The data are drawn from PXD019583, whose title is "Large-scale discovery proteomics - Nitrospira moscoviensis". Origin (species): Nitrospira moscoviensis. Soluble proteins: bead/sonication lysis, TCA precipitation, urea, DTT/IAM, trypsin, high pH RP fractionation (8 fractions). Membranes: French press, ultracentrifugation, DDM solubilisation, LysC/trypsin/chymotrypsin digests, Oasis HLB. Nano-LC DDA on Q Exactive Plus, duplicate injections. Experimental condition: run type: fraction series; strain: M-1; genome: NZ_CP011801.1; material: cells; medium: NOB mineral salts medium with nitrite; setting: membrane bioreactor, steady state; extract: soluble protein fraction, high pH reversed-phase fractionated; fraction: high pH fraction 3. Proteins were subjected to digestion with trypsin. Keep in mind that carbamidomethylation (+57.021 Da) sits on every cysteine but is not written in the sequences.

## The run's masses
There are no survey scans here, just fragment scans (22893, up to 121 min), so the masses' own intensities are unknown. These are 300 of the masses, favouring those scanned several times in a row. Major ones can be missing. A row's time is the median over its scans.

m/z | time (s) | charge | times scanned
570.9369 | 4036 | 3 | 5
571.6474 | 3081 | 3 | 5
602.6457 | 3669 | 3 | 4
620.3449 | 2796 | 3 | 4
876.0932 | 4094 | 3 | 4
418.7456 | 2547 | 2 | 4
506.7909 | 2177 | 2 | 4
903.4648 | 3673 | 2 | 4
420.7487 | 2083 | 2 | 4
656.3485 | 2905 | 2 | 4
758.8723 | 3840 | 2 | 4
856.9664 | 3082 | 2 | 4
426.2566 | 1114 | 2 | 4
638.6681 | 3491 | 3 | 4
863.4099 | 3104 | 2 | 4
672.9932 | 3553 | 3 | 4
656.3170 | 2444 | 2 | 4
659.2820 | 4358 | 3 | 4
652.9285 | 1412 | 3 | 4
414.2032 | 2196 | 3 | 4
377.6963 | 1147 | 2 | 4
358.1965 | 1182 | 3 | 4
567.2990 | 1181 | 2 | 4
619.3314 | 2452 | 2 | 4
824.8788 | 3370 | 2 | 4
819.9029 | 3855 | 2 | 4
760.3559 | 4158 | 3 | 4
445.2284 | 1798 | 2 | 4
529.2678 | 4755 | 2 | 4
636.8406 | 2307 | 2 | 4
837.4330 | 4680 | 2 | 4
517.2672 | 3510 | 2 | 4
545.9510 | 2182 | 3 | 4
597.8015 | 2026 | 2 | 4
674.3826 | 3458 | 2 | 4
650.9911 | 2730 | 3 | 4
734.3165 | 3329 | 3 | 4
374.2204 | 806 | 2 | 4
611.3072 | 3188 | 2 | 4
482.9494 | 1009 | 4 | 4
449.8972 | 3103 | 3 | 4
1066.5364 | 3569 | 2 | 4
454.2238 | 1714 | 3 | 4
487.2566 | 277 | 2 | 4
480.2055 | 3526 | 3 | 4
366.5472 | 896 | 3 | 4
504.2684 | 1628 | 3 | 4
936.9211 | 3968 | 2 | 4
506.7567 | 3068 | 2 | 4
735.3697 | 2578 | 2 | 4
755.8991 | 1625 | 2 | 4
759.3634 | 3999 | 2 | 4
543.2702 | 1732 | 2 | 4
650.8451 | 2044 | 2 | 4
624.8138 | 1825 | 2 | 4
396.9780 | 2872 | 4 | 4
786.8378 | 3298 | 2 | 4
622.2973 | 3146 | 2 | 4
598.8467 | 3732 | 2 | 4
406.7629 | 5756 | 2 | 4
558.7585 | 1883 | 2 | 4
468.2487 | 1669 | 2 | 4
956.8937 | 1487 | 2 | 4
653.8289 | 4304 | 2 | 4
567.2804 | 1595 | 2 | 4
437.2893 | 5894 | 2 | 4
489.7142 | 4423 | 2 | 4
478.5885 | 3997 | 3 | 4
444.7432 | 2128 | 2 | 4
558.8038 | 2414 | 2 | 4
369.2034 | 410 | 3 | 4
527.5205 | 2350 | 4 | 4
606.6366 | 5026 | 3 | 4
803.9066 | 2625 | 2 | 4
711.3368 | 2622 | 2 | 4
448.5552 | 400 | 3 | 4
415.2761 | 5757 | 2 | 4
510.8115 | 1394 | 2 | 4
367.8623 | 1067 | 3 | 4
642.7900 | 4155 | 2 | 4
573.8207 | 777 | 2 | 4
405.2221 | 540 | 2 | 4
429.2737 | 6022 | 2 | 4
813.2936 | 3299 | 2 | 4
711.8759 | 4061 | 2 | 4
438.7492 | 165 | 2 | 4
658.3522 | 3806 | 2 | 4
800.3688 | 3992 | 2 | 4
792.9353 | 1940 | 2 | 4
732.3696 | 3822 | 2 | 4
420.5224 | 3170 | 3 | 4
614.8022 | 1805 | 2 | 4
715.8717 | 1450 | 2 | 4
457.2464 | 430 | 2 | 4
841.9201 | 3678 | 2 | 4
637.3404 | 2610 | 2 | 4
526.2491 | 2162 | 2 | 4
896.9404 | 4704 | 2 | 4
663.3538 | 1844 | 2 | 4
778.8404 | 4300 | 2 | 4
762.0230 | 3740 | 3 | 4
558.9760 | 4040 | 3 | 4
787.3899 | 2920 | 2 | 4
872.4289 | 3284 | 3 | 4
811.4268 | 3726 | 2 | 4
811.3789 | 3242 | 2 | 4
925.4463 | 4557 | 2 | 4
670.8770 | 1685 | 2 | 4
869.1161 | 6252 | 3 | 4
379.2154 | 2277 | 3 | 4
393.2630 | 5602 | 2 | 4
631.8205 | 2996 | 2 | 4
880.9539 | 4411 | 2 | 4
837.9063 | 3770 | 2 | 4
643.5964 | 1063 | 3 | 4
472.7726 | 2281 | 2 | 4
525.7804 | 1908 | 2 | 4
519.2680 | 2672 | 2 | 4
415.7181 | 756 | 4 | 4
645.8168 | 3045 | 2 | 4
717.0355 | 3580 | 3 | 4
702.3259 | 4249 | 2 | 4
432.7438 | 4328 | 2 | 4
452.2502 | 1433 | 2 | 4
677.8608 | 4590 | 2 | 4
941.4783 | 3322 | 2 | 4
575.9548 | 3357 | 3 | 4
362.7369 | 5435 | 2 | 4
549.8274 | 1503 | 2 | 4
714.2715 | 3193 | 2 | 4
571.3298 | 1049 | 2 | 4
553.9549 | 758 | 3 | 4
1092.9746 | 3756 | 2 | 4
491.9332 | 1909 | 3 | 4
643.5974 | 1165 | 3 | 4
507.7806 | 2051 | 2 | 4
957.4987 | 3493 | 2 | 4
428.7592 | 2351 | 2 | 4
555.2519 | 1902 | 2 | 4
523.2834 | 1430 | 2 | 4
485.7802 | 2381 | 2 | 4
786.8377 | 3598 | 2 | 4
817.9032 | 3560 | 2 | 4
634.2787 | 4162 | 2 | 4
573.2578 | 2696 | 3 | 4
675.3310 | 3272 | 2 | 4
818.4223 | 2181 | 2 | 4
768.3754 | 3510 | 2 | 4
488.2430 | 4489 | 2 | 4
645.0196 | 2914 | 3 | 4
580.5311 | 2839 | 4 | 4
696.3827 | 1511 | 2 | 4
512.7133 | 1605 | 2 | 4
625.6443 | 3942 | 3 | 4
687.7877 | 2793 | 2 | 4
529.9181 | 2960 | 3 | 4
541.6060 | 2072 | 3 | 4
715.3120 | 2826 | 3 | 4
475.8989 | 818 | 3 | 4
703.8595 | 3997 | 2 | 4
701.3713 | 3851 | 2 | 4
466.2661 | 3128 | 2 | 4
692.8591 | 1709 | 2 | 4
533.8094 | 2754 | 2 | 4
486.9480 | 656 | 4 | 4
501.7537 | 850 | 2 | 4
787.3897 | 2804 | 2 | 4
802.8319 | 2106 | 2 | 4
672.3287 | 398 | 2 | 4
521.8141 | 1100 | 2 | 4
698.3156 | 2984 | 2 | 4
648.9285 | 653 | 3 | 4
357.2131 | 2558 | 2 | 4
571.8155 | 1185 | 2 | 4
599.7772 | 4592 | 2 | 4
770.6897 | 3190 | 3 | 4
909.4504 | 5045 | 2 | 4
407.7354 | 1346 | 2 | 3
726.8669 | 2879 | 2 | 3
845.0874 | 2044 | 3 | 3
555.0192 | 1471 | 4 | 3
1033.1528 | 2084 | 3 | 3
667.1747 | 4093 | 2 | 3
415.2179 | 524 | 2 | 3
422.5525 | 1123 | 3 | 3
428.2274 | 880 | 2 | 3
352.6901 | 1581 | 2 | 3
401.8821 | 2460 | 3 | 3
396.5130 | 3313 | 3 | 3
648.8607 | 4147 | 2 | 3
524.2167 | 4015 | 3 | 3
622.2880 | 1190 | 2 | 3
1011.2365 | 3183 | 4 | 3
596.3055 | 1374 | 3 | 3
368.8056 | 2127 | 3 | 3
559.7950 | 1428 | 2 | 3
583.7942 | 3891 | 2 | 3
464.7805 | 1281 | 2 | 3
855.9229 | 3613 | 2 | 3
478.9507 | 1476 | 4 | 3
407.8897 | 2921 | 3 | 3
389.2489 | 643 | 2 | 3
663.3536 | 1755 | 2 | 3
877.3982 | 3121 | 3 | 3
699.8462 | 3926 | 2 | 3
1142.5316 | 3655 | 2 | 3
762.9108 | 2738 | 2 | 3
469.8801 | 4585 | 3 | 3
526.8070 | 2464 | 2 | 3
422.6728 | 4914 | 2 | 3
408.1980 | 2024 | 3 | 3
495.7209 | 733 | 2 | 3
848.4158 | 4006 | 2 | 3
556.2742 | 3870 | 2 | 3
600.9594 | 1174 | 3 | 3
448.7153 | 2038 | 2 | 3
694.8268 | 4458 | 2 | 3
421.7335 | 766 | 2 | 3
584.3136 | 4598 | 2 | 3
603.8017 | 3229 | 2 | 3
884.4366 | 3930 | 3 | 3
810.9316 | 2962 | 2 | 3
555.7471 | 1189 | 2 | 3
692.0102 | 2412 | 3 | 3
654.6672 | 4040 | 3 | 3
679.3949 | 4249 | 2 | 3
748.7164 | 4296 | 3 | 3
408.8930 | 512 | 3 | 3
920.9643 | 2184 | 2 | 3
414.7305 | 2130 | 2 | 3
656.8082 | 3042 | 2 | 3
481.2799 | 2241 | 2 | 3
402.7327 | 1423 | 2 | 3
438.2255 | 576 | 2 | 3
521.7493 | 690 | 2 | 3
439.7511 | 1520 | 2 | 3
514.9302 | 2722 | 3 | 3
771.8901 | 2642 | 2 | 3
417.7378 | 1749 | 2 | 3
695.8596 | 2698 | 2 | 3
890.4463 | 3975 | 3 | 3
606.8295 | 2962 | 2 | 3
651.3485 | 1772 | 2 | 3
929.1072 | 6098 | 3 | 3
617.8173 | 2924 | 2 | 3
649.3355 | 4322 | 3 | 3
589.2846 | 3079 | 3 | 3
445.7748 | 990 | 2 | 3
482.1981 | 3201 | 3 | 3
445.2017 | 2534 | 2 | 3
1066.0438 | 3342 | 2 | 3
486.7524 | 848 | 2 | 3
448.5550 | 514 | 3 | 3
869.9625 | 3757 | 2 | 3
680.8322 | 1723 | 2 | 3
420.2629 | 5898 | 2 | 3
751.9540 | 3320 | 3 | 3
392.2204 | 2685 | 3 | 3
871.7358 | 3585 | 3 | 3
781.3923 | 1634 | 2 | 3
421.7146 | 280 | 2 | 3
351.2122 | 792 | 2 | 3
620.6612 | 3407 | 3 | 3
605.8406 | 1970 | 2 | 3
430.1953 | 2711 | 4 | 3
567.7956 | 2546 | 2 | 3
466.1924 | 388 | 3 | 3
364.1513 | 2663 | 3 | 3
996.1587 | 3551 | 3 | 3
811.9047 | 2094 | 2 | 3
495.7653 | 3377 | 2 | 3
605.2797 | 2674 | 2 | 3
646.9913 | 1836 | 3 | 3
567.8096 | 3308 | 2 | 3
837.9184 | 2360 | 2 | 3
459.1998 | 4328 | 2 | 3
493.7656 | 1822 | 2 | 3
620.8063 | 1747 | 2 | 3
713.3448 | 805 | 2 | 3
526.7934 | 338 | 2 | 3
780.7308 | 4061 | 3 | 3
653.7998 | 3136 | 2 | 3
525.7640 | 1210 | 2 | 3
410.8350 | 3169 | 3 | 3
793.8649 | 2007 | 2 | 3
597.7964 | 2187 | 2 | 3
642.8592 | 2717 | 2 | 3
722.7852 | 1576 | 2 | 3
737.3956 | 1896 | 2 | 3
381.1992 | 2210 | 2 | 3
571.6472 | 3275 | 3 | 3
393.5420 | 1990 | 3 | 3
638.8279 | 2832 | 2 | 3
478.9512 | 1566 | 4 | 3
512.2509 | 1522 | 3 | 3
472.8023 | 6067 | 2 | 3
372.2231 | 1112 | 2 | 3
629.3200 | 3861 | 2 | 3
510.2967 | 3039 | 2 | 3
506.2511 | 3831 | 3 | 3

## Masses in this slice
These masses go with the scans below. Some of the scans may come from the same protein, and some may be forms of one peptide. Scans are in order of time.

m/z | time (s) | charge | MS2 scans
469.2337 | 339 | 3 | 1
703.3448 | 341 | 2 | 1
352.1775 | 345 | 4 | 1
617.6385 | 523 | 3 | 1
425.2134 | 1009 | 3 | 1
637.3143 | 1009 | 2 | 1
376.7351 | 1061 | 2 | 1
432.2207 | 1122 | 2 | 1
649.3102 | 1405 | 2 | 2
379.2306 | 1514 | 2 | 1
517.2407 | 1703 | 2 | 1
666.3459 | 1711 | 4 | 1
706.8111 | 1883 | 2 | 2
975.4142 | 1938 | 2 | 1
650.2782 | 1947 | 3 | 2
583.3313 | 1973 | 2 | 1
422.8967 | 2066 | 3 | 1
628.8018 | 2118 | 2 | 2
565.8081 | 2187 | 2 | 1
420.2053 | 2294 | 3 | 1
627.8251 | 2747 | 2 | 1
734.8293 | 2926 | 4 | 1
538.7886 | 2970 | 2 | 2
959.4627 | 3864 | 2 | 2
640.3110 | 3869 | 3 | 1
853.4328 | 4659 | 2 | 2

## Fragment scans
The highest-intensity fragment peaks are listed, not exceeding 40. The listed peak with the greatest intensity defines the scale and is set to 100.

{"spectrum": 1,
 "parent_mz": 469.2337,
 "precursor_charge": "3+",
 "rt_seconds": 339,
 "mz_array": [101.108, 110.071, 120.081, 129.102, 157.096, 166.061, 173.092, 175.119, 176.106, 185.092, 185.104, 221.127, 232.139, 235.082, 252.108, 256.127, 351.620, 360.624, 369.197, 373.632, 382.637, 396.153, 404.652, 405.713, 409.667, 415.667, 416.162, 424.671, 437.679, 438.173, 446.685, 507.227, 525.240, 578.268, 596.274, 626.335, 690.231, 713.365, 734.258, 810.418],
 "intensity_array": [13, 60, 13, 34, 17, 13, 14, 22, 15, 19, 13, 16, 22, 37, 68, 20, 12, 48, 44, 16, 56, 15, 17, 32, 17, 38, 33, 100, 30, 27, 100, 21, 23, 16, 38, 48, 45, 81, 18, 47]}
What each peak is: 175.12 is y1 +R; 232.14 is y2 +G; 369.20 is y3 +H; 185.10 is y3^2+; 626.34 is y6 +GSL; 713.37 is y7 +S; 810.42 is y8 +P; 405.71 is y8^2+; 252.11 is b2 +NH; 525.24 is b5 +TTA; 596.27 is b6 +A; 235.08 is b2-NH3; 507.23 is b5-H2O; 578.27 is b6-H2O; 157.10 is internal PS-CO; 173.09 is internal TA; 185.09 is internal PS; 256.13 is internal APS; 110.07 is imm H
Best hit: NHTTAAPSGSLHGR (very strong)

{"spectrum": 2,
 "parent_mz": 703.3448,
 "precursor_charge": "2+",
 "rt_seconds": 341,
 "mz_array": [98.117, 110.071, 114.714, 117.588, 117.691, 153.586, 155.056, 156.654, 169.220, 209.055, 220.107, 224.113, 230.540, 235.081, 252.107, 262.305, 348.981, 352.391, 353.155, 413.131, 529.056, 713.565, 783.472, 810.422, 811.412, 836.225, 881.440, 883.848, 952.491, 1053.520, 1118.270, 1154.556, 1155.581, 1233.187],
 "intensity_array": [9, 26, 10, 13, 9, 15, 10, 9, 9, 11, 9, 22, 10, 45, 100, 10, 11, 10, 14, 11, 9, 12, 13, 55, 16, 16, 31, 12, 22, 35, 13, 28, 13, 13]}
What each peak is: 810.42 is y8; 952.49 is y10 +AA; 252.11 is b2 +NH; 353.16 is b3 +T; 235.08 is b2-NH3; 224.11 is a2; 110.07 is imm H
Best hit: NHTTAAPSGSLHGR (strong)

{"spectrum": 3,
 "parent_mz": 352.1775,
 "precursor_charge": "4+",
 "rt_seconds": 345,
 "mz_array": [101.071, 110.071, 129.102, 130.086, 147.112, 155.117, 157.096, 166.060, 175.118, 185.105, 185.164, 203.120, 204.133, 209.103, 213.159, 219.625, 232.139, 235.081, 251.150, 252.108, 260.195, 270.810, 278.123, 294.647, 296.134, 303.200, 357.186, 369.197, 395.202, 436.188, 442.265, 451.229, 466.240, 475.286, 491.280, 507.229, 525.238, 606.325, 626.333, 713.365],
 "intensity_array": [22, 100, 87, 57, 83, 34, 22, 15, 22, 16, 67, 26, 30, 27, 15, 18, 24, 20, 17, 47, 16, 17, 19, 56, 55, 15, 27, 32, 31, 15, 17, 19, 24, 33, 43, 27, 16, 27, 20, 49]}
The same neutral mass as scan 1, in a different charge state and at about the same time. Shared peaks include that scan's b2, b5, y1, y2, y3, y3^2+, y6 and y7.
What each peak is: 175.12 is y1 +R; 232.14 is y2 +G; 369.20 is y3 +H; 185.11 is y3^2+; 626.33 is y6 +GSL; 713.37 is y7 +S; 357.19 is y7^2+; 270.81 is y8^3+ +P; 252.11 is b2 +NH; 525.24 is b5 +TTA; 235.08 is b2-NH3; 436.19 is b4-H2O; 507.23 is b5-H2O; 395.20 is internal GSLH; 110.07 is imm H
Best hit: NHTTAAPSGSLHGR (very strong)

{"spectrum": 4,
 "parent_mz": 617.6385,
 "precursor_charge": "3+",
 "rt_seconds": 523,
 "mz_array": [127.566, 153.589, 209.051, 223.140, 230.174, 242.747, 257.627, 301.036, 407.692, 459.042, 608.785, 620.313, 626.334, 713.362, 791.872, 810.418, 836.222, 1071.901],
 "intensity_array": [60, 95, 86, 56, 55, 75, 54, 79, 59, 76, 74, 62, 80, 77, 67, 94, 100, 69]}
Compared with scan 1, the neutral mass is about 445.21 Da heavier. Shared peaks include that scan's y6, y7 and y8.
What each peak is: 626.33 is y6; 713.36 is y7 +S; 810.42 is y8 +P
Best hit: TDTKNHTTAAPSGSLHGR (weak)

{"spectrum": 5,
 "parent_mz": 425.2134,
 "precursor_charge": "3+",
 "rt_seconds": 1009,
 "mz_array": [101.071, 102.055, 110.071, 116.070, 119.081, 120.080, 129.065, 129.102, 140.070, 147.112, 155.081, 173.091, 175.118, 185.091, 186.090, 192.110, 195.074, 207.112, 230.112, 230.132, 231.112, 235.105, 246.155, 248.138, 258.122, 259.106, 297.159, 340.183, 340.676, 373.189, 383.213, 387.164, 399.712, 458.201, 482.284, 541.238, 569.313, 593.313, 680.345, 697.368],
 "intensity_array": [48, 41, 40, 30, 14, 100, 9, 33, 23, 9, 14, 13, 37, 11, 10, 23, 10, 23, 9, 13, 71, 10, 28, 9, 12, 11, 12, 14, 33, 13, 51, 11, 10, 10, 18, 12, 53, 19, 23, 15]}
What each peak is: 175.12 is y1 +R; 246.16 is y2 +A; 383.21 is y3 +H; 192.11 is y3^2+; 482.28 is y4 +V; 569.31 is y5 +S; 697.37 is y6 +Q; 399.71 is y7^2+ +T; 680.35 is y6-NH3; 340.18 is y6-H2O^2+; 340.68 is y6-NH3^2+; 258.12 is b2-H2O; 259.11 is b2-NH3; 387.16 is b3-H2O; 458.20 is b4-H2O; 101.07 is a1; 248.14 is a2; 155.08 is internal AT-H2O; 173.09 is internal AT; 230.11 is internal TQ; 102.06 is imm E; 110.07 is imm H; 120.08 is imm F
Best hit: QFEATQSVHAR (very strong)

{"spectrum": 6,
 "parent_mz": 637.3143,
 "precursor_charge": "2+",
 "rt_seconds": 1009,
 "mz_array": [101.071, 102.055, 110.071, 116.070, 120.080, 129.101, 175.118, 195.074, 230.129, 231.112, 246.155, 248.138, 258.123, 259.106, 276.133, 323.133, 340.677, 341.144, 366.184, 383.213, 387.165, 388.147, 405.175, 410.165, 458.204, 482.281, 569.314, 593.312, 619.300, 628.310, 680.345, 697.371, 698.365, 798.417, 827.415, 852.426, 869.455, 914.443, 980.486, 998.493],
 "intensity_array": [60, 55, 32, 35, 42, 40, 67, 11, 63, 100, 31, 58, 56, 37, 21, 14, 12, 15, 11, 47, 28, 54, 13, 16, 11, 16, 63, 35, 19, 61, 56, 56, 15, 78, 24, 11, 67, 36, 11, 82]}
Same neutral mass as scan 5, in a different charge state and at about the same time. The peaks in common include that scan's y1, y2, y3, y4, y5 and y6.
What each peak is: 175.12 is y1 +R; 246.16 is y2 +A; 383.21 is y3 +H; 482.28 is y4 +V; 569.31 is y5 +S; 697.37 is y6 +Q; 798.42 is y7 +T; 869.46 is y8 +A; 998.49 is y9 +E; 276.13 is b2 +QF; 405.18 is b3 +E; 366.18 is y3-NH3; 680.35 is y6-NH3; 340.68 is y6-NH3^2+; 852.43 is y8-NH3; 980.49 is y9-H2O; 258.12 is b2-H2O; 259.11 is b2-NH3; 387.17 is b3-H2O; 388.15 is b3-NH3; 458.20 is b4-H2O; 101.07 is a1; 248.14 is a2; 628.31 is p-H2O^2+; 102.06 is imm E; 110.07 is imm H; 120.08 is imm F
Best hit: QFEATQSVHAR (very strong)

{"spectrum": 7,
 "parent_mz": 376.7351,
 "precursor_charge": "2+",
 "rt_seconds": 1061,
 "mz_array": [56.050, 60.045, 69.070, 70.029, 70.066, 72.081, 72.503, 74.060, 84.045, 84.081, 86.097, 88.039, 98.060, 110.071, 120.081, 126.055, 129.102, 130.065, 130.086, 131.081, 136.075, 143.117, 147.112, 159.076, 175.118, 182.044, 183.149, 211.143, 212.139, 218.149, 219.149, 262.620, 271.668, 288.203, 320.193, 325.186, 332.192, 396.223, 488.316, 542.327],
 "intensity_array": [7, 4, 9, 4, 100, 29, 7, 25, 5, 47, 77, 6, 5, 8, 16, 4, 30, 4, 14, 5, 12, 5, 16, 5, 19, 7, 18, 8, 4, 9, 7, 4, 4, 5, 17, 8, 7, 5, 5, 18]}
What each peak is: 147.11 is y1 +K; 218.15 is y2 +A; 332.19 is y3 +N; 542.33 is y5 +PL; 271.67 is y5^2+; 320.19 is y6^2+ +P; 211.14 is b2 +LP; 129.10 is y1-H2O; 130.09 is y1-NH3; 183.15 is a2; 325.19 is internal PLN; 396.22 is internal PLNA; 70.07 is imm P; 84.08 is imm K-NH3; 86.10 is imm L/I
Best hit: LPPLNAK (very strong)

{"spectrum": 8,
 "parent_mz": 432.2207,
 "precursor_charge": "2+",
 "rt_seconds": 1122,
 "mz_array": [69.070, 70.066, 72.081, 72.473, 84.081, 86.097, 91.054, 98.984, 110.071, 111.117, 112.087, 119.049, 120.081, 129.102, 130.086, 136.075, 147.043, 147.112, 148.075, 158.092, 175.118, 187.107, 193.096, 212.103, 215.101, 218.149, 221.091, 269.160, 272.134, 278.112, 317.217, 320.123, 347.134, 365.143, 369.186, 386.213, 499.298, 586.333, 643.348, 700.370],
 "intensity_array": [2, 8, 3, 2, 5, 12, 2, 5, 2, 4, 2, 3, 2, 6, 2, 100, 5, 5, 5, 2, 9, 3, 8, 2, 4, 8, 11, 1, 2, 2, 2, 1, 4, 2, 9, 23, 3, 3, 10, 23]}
What each peak is: 175.12 is y1 +R; 386.21 is y3 +PN; 499.30 is y4 +I; 586.33 is y5 +S; 643.35 is y6 +G; 700.37 is y7 +G; 221.09 is b2 +YG; 278.11 is b3 +G; 365.14 is b4 +S; 158.09 is y1-NH3; 272.13 is y2-NH3; 369.19 is y3-NH3; 347.13 is b4-H2O; 193.10 is a2; 212.10 is internal PN; 70.07 is imm P; 86.10 is imm L/I; 112.09 is imm R-NH3; 136.08 is imm Y
Best hit: YGGSIPNR (very strong)

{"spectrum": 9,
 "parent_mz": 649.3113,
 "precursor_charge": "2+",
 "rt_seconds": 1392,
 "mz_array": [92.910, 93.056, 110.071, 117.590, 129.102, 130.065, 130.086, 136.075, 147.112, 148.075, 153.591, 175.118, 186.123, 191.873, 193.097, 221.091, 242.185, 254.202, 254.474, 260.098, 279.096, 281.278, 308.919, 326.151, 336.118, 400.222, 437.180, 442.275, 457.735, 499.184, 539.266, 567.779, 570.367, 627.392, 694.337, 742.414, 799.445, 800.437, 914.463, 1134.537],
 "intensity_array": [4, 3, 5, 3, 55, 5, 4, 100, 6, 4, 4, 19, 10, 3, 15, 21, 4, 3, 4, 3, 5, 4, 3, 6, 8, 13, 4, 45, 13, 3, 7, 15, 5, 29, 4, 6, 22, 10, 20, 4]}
What each peak is: 175.12 is y1 +R; 442.28 is y4 +PAV; 570.37 is y5 +K; 627.39 is y6 +G; 742.41 is y7 +D; 799.45 is y8 +G; 400.22 is y8^2+; 914.46 is y9 +D; 457.74 is y9^2+; 539.27 is y10^2+ +Y; 1134.54 is y11 +G; 567.78 is y11^2+; 221.09 is b2 +YG; 499.18 is b4 +YD; 193.10 is a2; 186.12 is internal GK; 279.10 is internal YD; 336.12 is internal GYD; 136.08 is imm Y
Best hit: YGYDGDGKPAVR (very strong)

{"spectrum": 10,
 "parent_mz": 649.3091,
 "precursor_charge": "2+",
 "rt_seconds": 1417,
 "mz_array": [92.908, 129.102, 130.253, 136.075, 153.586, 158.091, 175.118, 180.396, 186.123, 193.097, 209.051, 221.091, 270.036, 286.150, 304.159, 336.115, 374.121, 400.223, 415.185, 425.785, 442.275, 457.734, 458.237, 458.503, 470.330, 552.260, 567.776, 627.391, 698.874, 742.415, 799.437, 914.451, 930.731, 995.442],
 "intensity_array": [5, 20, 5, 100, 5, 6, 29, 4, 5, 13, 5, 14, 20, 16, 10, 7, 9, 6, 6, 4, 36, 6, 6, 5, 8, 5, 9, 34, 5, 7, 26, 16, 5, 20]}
The same precursor as scan 9 and at about the same time. Shared peaks include scan 9's y4, y6, y7, y8, y8^2+, y9, y9^2+ and y11^2+.
What each peak is: 175.12 is y1 +R; 442.28 is y4 +PAV; 627.39 is y6 +GK; 742.42 is y7 +D; 799.44 is y8 +G; 400.22 is y8^2+; 914.45 is y9 +D; 457.73 is y9^2+; 567.78 is y11^2+ +GY; 221.09 is b2 +YG; 158.09 is y1-NH3; 193.10 is a2; 186.12 is internal GK; 336.12 is internal GYD; 136.08 is imm Y; 458.24 is y9^2+ isotope
Best hit: YGYDGDGKPAVR (very strong)

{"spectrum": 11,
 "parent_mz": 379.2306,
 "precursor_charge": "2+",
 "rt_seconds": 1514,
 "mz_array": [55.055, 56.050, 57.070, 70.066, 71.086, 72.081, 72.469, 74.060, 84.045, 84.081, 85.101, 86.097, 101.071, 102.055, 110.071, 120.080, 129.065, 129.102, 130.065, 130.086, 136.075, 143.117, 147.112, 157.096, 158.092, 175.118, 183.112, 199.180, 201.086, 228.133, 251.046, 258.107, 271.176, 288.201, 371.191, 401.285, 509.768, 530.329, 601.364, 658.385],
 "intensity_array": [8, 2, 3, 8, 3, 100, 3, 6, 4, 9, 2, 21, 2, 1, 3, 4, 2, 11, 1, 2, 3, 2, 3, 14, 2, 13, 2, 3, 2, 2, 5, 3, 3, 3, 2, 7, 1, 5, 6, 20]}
What each peak is: 175.12 is y1 +R; 288.20 is y2 +I; 401.29 is y3 +L; 530.33 is y4 +E; 601.36 is y5 +A; 658.39 is y6 +G; 157.10 is b2 +VG; 228.13 is b3 +A; 158.09 is y1-NH3; 271.18 is y2-NH3; 129.10 is a2; 101.07 is internal GA-CO; 129.07 is internal GA; 201.09 is internal AE; 258.11 is internal GAE; 371.19 is internal GAEL; 72.08 is imm V; 84.05 is imm E-H2O; 86.10 is imm L/I; 102.06 is imm E
Best hit: VGAELIR (very strong)

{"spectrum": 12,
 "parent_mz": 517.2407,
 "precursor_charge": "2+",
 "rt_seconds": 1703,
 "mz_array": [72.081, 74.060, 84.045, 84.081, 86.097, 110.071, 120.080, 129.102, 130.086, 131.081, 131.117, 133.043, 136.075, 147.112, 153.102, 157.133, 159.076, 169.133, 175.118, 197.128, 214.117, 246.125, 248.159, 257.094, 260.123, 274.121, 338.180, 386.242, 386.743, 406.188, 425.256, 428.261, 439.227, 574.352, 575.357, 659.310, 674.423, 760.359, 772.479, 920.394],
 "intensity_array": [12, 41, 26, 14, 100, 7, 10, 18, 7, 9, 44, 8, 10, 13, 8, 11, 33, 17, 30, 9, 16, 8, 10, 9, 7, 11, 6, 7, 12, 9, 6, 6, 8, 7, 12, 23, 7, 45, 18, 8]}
What each peak is: 175.12 is y1 +R; 338.18 is y2 +Y; 439.23 is y3 +T; 659.31 is y5 +GY; 760.36 is y6 +T; 920.39 is y7 +C; 274.12 is b2 +LC; 246.13 is a2; 74.06 is imm T; 86.10 is imm L/I; 133.04 is imm C(cam); 136.08 is imm Y
Best hit: LCTGYTYR (very strong)

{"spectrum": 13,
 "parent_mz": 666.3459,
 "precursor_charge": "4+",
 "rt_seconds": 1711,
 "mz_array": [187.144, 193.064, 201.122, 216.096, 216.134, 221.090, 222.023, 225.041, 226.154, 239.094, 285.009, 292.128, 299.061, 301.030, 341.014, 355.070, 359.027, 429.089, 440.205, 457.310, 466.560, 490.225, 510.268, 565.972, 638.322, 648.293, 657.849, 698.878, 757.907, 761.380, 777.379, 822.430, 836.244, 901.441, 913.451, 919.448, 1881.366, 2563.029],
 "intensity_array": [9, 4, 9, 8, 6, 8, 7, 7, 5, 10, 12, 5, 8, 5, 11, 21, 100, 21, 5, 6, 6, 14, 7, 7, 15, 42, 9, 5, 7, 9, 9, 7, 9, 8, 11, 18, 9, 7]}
What each peak is: -
Best hit: unknown

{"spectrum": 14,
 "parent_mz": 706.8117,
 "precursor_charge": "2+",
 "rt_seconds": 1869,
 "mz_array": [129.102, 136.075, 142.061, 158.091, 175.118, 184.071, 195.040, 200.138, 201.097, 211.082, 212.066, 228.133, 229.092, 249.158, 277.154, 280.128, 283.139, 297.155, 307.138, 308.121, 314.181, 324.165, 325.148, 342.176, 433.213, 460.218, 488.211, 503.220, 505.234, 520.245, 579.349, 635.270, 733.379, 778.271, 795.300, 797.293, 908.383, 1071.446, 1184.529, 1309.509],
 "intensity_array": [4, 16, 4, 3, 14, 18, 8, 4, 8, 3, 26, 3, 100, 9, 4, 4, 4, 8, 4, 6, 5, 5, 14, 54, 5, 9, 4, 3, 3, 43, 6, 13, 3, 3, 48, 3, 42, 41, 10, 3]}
What each peak is: 175.12 is y1 +R; 433.21 is y4 +GSN; 520.25 is y5 +S; 635.27 is y6 +D; 795.30 is y7 +C; 908.38 is y8 +I; 1071.45 is y9 +Y; 1184.53 is y10 +L; 229.09 is b2 +NN; 342.18 is b3 +L; 505.23 is b4 +Y; 158.09 is y1-NH3; 503.22 is y5-NH3; 778.27 is y7-NH3; 211.08 is b2-H2O; 212.07 is b2-NH3; 324.17 is b3-H2O; 325.15 is b3-NH3; 488.21 is b4-NH3; 201.10 is a2; 314.18 is a3; 200.14 is internal NL-CO; 228.13 is internal NL; 249.16 is internal LY-CO; 277.15 is internal LY; 136.08 is imm Y
Best hit: NNLYICDSGSNR (very strong)

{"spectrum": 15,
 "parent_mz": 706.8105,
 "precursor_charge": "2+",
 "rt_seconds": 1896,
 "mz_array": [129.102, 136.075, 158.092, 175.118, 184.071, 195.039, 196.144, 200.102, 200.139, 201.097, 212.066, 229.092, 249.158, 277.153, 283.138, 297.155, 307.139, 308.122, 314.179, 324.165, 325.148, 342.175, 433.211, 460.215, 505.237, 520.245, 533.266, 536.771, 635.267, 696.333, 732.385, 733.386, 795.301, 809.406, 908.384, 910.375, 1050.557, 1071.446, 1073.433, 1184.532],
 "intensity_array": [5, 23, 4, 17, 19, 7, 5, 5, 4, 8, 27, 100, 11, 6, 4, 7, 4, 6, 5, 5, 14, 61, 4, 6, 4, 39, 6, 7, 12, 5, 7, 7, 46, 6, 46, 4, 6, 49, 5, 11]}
The same precursor as scan 14 and at about the same time. The peaks in common include scan 14's y1, y4, y5, y6, y7, y8, y9 and y10.
What each peak is: 175.12 is y1 +R; 433.21 is y4 +GSN; 520.25 is y5 +S; 635.27 is y6 +D; 795.30 is y7 +C; 908.38 is y8 +I; 1071.45 is y9 +Y; 1184.53 is y10 +L; 229.09 is b2 +NN; 342.18 is b3 +L; 505.24 is b4 +Y; 158.09 is y1-NH3; 212.07 is b2-NH3; 324.17 is b3-H2O; 325.15 is b3-NH3; 201.10 is a2; 314.18 is a3; 249.16 is internal LY-CO; 277.15 is internal LY; 136.08 is imm Y
Best hit: NNLYICDSGSNR (very strong)

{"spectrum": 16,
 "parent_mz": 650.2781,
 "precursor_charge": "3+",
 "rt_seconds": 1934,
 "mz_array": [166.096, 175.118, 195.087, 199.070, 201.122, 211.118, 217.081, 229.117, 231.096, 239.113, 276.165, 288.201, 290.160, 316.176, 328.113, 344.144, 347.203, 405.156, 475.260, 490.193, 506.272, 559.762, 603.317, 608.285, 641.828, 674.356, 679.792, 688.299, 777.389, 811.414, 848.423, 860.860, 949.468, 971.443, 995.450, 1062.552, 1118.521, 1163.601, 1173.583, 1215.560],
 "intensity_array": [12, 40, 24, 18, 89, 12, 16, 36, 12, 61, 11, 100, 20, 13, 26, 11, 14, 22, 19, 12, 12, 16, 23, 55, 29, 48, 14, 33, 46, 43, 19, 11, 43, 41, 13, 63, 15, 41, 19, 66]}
What each peak is: 175.12 is y1 +R; 276.17 is y2 +T; 347.20 is y3 +A; 475.26 is y4 +Q; 603.32 is y5 +Q; 674.36 is y6 +A; 811.41 is y7 +H; 971.44 is y8 +C; 1118.52 is y9 +F; 559.76 is y9^2+; 1215.56 is y10 +P; 608.29 is y10^2+; 688.30 is y11^2+ +C; 860.86 is y14^2+ +DTE; 229.12 is b2 +VE; 344.14 is b3 +D; 679.79 is y11-NH3^2+; 201.12 is a2; 199.07 is internal DT-H2O; 217.08 is internal DT; 231.10 is internal TE; 405.16 is internal CPF
Best hit: VEDTECPFCHAQQATR (very strong)
Likely co-fragmented peptide: HTLTAPYNDIR (2+, m/z 650.83): 239.11 is b2; 288.20 is y2; 777.39 is y6; 848.42 is y7; 949.47 is y8; 1062.55 is y9; 1163.60 is y10

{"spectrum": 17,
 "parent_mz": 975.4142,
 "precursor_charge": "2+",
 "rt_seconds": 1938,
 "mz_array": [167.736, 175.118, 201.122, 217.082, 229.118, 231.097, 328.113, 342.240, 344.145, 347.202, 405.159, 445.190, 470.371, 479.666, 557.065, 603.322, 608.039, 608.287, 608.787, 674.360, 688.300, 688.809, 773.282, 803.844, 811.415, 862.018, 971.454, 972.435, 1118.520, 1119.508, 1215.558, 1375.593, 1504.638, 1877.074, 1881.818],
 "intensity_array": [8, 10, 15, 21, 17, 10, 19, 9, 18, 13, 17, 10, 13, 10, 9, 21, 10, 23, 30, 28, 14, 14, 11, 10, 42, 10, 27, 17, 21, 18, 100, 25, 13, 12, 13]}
What each peak is: 175.12 is y1 +R; 347.20 is y3 +AT; 603.32 is y5 +QQ; 674.36 is y6 +A; 811.42 is y7 +H; 971.45 is y8 +C; 1118.52 is y9 +F; 1215.56 is y10 +P; 608.29 is y10^2+; 1375.59 is y11 +C; 688.30 is y11^2+; 1504.64 is y12 +E; 229.12 is b2 +VE; 344.15 is b3 +D; 445.19 is b4 +T; 201.12 is a2; 217.08 is internal DT; 231.10 is internal TE; 405.16 is internal CPF; 608.79 is y10^2+ isotope
Best hit: VEDTECPFCHAQQATR as its M+1 isotope (very strong)

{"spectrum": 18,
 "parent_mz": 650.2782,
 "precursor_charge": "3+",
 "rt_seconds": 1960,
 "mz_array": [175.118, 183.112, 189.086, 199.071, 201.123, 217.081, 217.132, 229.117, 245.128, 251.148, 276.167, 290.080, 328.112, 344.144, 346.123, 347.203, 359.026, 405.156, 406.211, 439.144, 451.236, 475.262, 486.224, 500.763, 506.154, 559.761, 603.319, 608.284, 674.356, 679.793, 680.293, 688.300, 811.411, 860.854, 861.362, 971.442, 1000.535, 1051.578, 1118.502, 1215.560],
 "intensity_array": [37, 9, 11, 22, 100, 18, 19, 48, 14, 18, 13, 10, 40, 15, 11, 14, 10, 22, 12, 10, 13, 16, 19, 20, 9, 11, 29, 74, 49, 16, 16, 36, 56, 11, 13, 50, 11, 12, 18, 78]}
The same precursor as scan 16 and at about the same time. Recurring here: that scan's y7, y8, y9, y9^2+, y10, y10^2+, y11^2+ and y14^2+.
What each peak is: 175.12 is y1 +R; 276.17 is y2 +T; 347.20 is y3 +A; 475.26 is y4 +Q; 603.32 is y5 +Q; 674.36 is y6 +A; 811.41 is y7 +H; 406.21 is y7^2+; 971.44 is y8 +C; 486.22 is y8^2+; 1118.50 is y9 +F; 559.76 is y9^2+; 1215.56 is y10 +P; 608.28 is y10^2+; 688.30 is y11^2+ +C; 860.85 is y14^2+ +DTE; 229.12 is b2 +VE; 344.14 is b3 +D; 679.79 is y11-NH3^2+; 201.12 is a2; 189.09 is internal DT-CO; 199.07 is internal DT-H2O; 217.08 is internal DT; 217.13 is internal PF-CO; 245.13 is internal PF; 290.08 is internal EC; 328.11 is internal EDT-H2O; 346.12 is internal EDT; 405.16 is internal CPF; 506.15 is internal DTEC; 680.29 is y11-NH3^2+ isotope; 861.36 is y14^2+ isotope
Best hit: VEDTECPFCHAQQATR (very strong)

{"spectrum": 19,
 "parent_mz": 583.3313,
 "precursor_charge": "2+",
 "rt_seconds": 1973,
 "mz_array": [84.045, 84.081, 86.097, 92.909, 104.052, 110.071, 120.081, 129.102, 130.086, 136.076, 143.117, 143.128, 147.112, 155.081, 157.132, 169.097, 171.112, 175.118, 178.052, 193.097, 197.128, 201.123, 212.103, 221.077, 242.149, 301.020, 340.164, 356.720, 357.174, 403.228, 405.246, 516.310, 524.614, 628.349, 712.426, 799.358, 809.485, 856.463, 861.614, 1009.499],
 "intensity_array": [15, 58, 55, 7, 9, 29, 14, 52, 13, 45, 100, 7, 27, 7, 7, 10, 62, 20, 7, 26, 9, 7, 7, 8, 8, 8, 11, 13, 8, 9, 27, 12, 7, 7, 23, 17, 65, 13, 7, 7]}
What each peak is: 147.11 is y1 +K; 403.23 is y4 +GQA; 516.31 is y5 +L; 712.43 is y7 +PV; 356.72 is y7^2+; 809.49 is y8 +P; 405.25 is y8^2+; 171.11 is b2 +AV; 242.15 is b3 +A; 357.17 is b4 +D; 129.10 is y1-H2O; 130.09 is y1-NH3; 201.12 is y2-NH3; 143.12 is a2; 197.13 is internal PV; 84.05 is imm Q-NH3; 84.08 is imm K-NH3; 86.10 is imm L/I
Best hit: AVADPPVLGQAK (very strong)

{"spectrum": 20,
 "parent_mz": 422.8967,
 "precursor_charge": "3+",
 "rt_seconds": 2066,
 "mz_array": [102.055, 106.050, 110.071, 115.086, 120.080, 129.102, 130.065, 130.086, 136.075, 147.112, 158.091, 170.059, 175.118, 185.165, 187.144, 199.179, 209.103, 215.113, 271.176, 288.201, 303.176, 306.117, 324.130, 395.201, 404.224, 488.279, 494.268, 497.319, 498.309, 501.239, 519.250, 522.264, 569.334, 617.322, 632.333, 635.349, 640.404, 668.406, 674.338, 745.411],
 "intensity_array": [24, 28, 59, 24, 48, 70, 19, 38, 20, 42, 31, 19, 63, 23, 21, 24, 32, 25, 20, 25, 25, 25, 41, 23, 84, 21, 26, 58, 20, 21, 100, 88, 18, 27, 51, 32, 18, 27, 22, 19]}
What each peak is: 175.12 is y1 +R; 303.18 is y3 +AG; 404.22 is y4 +T; 519.25 is y5 +D; 632.33 is y6 +I; 745.41 is y7 +L; 209.10 is b2 +HA; 324.13 is b3 +D; 522.26 is b5 +VV; 635.35 is b6 +L; 158.09 is y1-NH3; 215.11 is y2-NH3; 501.24 is y5-H2O; 306.12 is b3-H2O; 494.27 is a5; 110.07 is imm H
Best hit: HADVVLIDTAGR (very strong)

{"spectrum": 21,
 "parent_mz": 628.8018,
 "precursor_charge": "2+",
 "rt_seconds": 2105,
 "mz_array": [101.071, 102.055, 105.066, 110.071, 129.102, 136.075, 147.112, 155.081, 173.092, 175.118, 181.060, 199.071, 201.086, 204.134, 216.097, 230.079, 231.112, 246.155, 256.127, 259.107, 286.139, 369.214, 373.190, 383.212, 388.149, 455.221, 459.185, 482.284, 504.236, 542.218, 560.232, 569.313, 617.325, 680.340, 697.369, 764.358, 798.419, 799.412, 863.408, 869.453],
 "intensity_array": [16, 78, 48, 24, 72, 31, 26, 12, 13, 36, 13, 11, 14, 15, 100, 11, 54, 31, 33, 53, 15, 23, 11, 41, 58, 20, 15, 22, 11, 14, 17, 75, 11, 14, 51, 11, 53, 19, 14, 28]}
Compared with scan 6, the neutral mass is about 17.03 Da lighter. The peaks in common include scan 6's y1, y2, y3, y4, y5, y6, y7 and y8. Moved by the same mass: scan 6's b2 to 259.11, b3 to 388.15.
What each peak is: 175.12 is y1 +R; 246.16 is y2 +A; 383.21 is y3 +H; 482.28 is y4 +V; 569.31 is y5 +S; 697.37 is y6 +Q; 798.42 is y7 +T; 869.45 is y8 +A; 259.11 is b2 +[Gln->pyro-Glu]-QF; 388.15 is b3 +E; 459.19 is b4 +A; 560.23 is b5 +T; 680.34 is y6-NH3; 542.22 is b5-H2O; 231.11 is a2; 155.08 is internal AT-H2O; 173.09 is internal AT; 201.09 is internal EA; 216.10 is internal QS; 101.07 is imm Q; 102.06 is imm E; 110.07 is imm H
Best hit: [Gln->pyro-Glu]-QFEATQSVHAR (very strong)

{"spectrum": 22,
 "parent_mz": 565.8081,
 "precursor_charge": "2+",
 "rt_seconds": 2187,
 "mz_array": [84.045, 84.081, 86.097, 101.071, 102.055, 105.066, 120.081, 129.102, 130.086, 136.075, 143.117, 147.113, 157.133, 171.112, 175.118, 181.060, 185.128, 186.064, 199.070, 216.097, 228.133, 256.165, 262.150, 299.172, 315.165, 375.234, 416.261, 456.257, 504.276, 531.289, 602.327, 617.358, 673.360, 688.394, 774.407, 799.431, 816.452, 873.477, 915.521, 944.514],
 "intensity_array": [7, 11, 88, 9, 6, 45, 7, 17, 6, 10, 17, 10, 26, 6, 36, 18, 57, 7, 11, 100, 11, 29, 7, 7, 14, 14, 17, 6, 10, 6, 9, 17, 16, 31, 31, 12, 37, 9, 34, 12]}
What each peak is: 175.12 is y1 +R; 262.15 is y2 +S; 375.23 is y3 +L; 504.28 is y4 +E; 617.36 is y5 +L; 688.39 is y6 +A; 816.45 is y7 +Q; 915.52 is y8 +V; 216.10 is b2 +SQ; 315.17 is b3 +V; 799.43 is y7-NH3; 199.07 is b2-NH3; 228.13 is internal QV; 299.17 is internal VQA; 84.05 is imm E-H2O; 86.10 is imm L/I; 101.07 is imm Q; 102.06 is imm E
Best hit: SQVQALELSR (very strong)
Likely co-fragmented peptide: IAAVTAADIQR (2+, m/z 564.82): 185.13 is b2; 256.17 is b3; 416.26 is y3; 531.29 is y4; 602.33 is y5; 673.36 is y6; 774.41 is y7; 873.48 is y8; 944.51 is y9

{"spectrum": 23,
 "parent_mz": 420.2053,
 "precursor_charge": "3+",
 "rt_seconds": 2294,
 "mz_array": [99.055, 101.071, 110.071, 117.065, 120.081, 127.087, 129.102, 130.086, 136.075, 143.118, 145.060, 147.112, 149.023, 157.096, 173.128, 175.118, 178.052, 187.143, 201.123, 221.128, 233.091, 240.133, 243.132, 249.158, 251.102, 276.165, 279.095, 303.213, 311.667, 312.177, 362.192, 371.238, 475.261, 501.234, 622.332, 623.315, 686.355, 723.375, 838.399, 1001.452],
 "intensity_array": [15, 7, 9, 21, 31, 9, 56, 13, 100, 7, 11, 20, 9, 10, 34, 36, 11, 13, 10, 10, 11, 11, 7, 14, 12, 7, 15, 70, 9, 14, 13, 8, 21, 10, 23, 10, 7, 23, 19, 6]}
What each peak is: 175.12 is y1 +R; 303.21 is y2 +K; 475.26 is y4 +GD; 622.33 is y5 +F; 311.67 is y5^2+; 723.38 is y6 +T; 362.19 is y6^2+; 838.40 is y7 +D; 1001.45 is y8 +Y; 501.23 is y8^2+; 145.06 is b2 +GS; 240.13 is b3-H2O; 117.07 is a2; 173.13 is internal SL-CO; 201.12 is internal SL; 251.10 is internal YD-CO; 279.10 is internal YD; 120.08 is imm F; 136.08 is imm Y
Best hit: GSLYDTFGDKR (very strong)

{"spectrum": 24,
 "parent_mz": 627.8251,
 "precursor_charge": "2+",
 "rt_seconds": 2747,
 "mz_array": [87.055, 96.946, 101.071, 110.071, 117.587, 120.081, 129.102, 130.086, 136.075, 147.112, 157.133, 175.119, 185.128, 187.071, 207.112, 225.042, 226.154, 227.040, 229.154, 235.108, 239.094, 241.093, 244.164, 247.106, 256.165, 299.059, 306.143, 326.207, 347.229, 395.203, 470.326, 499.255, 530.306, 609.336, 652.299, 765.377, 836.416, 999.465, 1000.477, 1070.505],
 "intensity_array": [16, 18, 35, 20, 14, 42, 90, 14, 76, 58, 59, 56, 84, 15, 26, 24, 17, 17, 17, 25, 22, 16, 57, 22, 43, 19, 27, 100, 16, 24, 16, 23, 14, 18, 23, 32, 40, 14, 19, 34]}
What each peak is: 175.12 is y1 +R; 395.20 is y3 +GY; 652.30 is y5 +QE; 765.38 is y6 +L; 836.42 is y7 +A; 999.47 is y8 +Y; 1070.51 is y9 +A; 185.13 is b2 +IA; 256.17 is b3 +A; 157.13 is a2; 306.14 is internal AAY; 101.07 is imm Q; 136.08 is imm Y
Best hit: IAAYALQEGYR (very strong)

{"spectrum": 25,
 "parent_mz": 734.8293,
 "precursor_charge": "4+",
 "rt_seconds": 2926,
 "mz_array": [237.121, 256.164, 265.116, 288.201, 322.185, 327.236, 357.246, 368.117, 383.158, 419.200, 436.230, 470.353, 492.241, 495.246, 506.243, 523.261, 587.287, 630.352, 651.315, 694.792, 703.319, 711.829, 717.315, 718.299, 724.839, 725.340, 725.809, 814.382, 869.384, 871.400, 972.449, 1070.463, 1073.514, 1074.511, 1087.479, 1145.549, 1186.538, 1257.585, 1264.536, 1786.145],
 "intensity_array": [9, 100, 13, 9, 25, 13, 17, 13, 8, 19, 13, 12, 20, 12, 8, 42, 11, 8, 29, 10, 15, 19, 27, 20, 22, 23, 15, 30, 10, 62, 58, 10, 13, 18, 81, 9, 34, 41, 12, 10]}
What each peak is: -
Best hit: no confident match

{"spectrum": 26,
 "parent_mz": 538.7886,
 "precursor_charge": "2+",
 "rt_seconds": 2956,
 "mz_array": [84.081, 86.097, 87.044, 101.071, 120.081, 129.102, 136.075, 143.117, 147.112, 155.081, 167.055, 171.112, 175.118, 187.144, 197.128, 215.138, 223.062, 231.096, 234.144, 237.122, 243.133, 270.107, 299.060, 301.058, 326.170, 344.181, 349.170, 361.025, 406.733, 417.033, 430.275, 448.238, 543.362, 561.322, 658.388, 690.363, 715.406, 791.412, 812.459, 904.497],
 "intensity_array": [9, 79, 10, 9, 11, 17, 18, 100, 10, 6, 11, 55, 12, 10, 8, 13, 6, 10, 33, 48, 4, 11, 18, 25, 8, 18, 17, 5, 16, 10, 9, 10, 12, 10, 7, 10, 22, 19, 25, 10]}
What each peak is: 175.12 is y1 +R; 430.28 is y4 +AAI; 543.36 is y5 +L; 658.39 is y6 +D; 715.41 is y7 +G; 812.46 is y8 +P; 406.73 is y8^2+; 237.12 is a2; 270.11 is internal PGD; 86.10 is imm L/I; 136.08 is imm Y
Best hit: TYPGDLAAIR (very strong)
Likely co-fragmented peptide: AVLTELVDSK (2+, m/z 537.80): 147.11 is y1; 171.11 is b2; 234.14 is y2; 349.17 is y3; 448.24 is y4; 561.32 is y5; 690.36 is y6; 791.41 is y7; 904.50 is y8

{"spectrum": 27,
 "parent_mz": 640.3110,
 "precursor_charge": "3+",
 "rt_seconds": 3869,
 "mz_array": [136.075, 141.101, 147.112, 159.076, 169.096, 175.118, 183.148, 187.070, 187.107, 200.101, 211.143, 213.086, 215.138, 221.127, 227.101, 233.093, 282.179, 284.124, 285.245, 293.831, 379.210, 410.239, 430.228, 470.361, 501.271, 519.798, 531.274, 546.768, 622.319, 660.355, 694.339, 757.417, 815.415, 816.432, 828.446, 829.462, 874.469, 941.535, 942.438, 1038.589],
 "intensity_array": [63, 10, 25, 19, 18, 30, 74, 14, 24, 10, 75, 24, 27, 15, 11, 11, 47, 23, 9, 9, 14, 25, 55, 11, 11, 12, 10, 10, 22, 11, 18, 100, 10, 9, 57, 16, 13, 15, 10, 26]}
What each peak is: 147.11 is y1 +K; 430.23 is y4 +PGE; 531.27 is y5 +T; 694.34 is y6 +Y; 187.07 is b2 +GE; 284.12 is b3 +P; 546.77 is y10-H2O^2+; 159.08 is a2; 282.18 is internal PLA; 410.24 is internal PLAQ; 622.32 is internal PLAQPD; 136.08 is imm Y
Best hit: GEPLAQPDPATFYTPGEK as its M+1 isotope (strong)

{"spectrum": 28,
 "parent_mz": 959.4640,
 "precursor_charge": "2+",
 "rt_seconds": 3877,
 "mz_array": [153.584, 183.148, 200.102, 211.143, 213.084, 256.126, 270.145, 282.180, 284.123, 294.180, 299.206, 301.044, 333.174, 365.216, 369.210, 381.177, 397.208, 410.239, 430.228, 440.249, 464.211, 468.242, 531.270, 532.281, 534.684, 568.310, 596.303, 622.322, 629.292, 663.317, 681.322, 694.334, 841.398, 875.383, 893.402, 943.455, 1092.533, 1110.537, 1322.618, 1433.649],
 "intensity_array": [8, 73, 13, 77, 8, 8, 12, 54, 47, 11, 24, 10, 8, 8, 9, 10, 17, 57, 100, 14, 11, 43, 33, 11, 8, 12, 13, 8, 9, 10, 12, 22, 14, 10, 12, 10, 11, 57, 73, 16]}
What each peak is: 333.17 is y3 +GEK; 430.23 is y4 +P; 531.27 is y5 +T; 694.33 is y6 +Y; 841.40 is y7 +F; 1110.54 is y10 +PAT; 1322.62 is y12 +PD; 284.12 is b3 +GEP; 397.21 is b4 +L; 468.24 is b5 +A; 596.30 is b6 +Q; 1092.53 is y10-H2O; 1433.65 is y13-NH3; 256.13 is a3; 369.21 is a4; 440.25 is a5; 183.15 is internal PL-CO; 200.10 is internal AQ; 211.14 is internal PL; 213.08 is internal PD; 270.15 is internal PAT; 282.18 is internal PLA; 410.24 is internal PLAQ; 629.29 is internal PDPATF; 681.32 is internal PATFYT
Best hit: GEPLAQPDPATFYTPGEK (very strong)

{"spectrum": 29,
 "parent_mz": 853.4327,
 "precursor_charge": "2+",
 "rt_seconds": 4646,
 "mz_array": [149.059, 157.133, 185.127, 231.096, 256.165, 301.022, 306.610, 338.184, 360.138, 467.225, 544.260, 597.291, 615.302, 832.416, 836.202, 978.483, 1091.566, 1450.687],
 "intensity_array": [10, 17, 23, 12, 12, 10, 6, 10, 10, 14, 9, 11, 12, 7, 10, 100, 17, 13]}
What each peak is: 338.18 is y2 +YR; 467.23 is y3 +E; 978.48 is y8; 1091.57 is y9 +I; 1450.69 is y12 +TEE; 185.13 is b2 +AL; 256.17 is b3 +A; 615.30 is b6 +TEE; 597.29 is b6-H2O; 157.13 is a2; 231.10 is internal TE; 360.14 is internal TEE
Best hit: ALATEEIPSVIDEYR (strong)

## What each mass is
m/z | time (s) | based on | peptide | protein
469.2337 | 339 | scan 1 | NHTTAAPSGSLHGR | Uncharacterized protein (A0A0K2G8A3)
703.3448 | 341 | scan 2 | NHTTAAPSGSLHGR | Uncharacterized protein (A0A0K2G8A3)
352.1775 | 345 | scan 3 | NHTTAAPSGSLHGR | Uncharacterized protein (A0A0K2G8A3)
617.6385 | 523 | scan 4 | TDTKNHTTAAPSGSLHGR (uncertain) | Uncharacterized protein (A0A0K2G8A3), if the peptide is right
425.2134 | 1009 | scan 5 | QFEATQSVHAR | Putative regulatory protein FmdB zinc ribbon domain-containing protein (A0A0K2G9B5)
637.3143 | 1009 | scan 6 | QFEATQSVHAR | Putative regulatory protein FmdB zinc ribbon domain-containing protein (A0A0K2G9B5)
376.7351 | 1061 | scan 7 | LPPLNAK | Putative regulatory protein FmdB zinc ribbon domain-containing protein (A0A0K2G9B5)
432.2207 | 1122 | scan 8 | YGGSIPNR | nemA
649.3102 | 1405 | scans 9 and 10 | YGYDGDGKPAVR | Teneurin NHL domain-containing protein (A0A0K2GGC8)
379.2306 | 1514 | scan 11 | VGAELIR | ftsY
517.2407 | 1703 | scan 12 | LCTGYTYR | purA
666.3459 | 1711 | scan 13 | unassigned | -
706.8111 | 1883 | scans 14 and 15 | NNLYICDSGSNR | Teneurin NHL domain-containing protein (A0A0K2GGC8)
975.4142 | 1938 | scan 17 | VEDTECPFCHAQQATR as its M+1 isotope | Putative regulatory protein FmdB zinc ribbon domain-containing protein (A0A0K2G9B5)
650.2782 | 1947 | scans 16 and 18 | VEDTECPFCHAQQATR | Putative regulatory protein FmdB zinc ribbon domain-containing protein (A0A0K2G9B5)
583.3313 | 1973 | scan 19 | AVADPPVLGQAK | Putative Extracellular ligand-binding receptor (A0A0K2GGK7)
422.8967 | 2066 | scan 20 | HADVVLIDTAGR | ftsY
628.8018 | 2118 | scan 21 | [Gln->pyro-Glu]-QFEATQSVHAR | Putative regulatory protein FmdB zinc ribbon domain-containing protein (A0A0K2G9B5)
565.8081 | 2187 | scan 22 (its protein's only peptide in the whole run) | SQVQALELSR | Putative Glycosyl transferase group 1 (A0A0K2GG46) (rests on one peptide)
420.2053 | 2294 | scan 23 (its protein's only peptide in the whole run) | GSLYDTFGDKR | Putative tetR-family transcriptional regulator (A0A0K2G7C7) (rests on one peptide)
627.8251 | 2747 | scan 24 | IAAYALQEGYR | Putative Extracellular ligand-binding receptor (A0A0K2GGK7)
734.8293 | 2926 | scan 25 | unassigned | -
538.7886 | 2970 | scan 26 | TYPGDLAAIR | Putative Extracellular ligand-binding receptor (A0A0K2GGK7)
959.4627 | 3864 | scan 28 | GEPLAQPDPATFYTPGEK | nemA
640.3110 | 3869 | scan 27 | GEPLAQPDPATFYTPGEK as its M+1 isotope | nemA
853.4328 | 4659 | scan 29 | ALATEEIPSVIDEYR | nemA

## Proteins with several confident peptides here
- Scans 5, 6, 7, 16, 17, 18 and 21: 3 peptides of Putative regulatory protein FmdB zinc ribbon domain-containing protein (NITMOv2_1099, A0A0K2G9B5). These scans cover residues 14-40 and 76-82 of its 101 residues.
- Scans 8, 27, 28 and 29: 3 peptides of N-ethylmaleimide reductase (nemA, A0A0K2G676). These scans cover residues 146-160, 199-206 and 335-352 of its 363 residues.
- Scans 9, 10, 14 and 15: 2 peptides of Teneurin NHL domain-containing protein (NITMOv2_3618, A0A0K2GGC8). These scans cover residues 105-116 and 293-304 of its 417 residues.
- Scans 11 and 20: 2 peptides of Signal recognition particle receptor FtsY (ftsY, A0A0K2GIP2). These scans cover residues 158-164 and 186-197 of its 311 residues.
- Scans 19, 24 and 26: 3 peptides of Putative Extracellular ligand-binding receptor (NITMOv2_3703, A0A0K2GGK7). These scans cover residues 42-53, 221-230 and 403-413 of its 651 residues.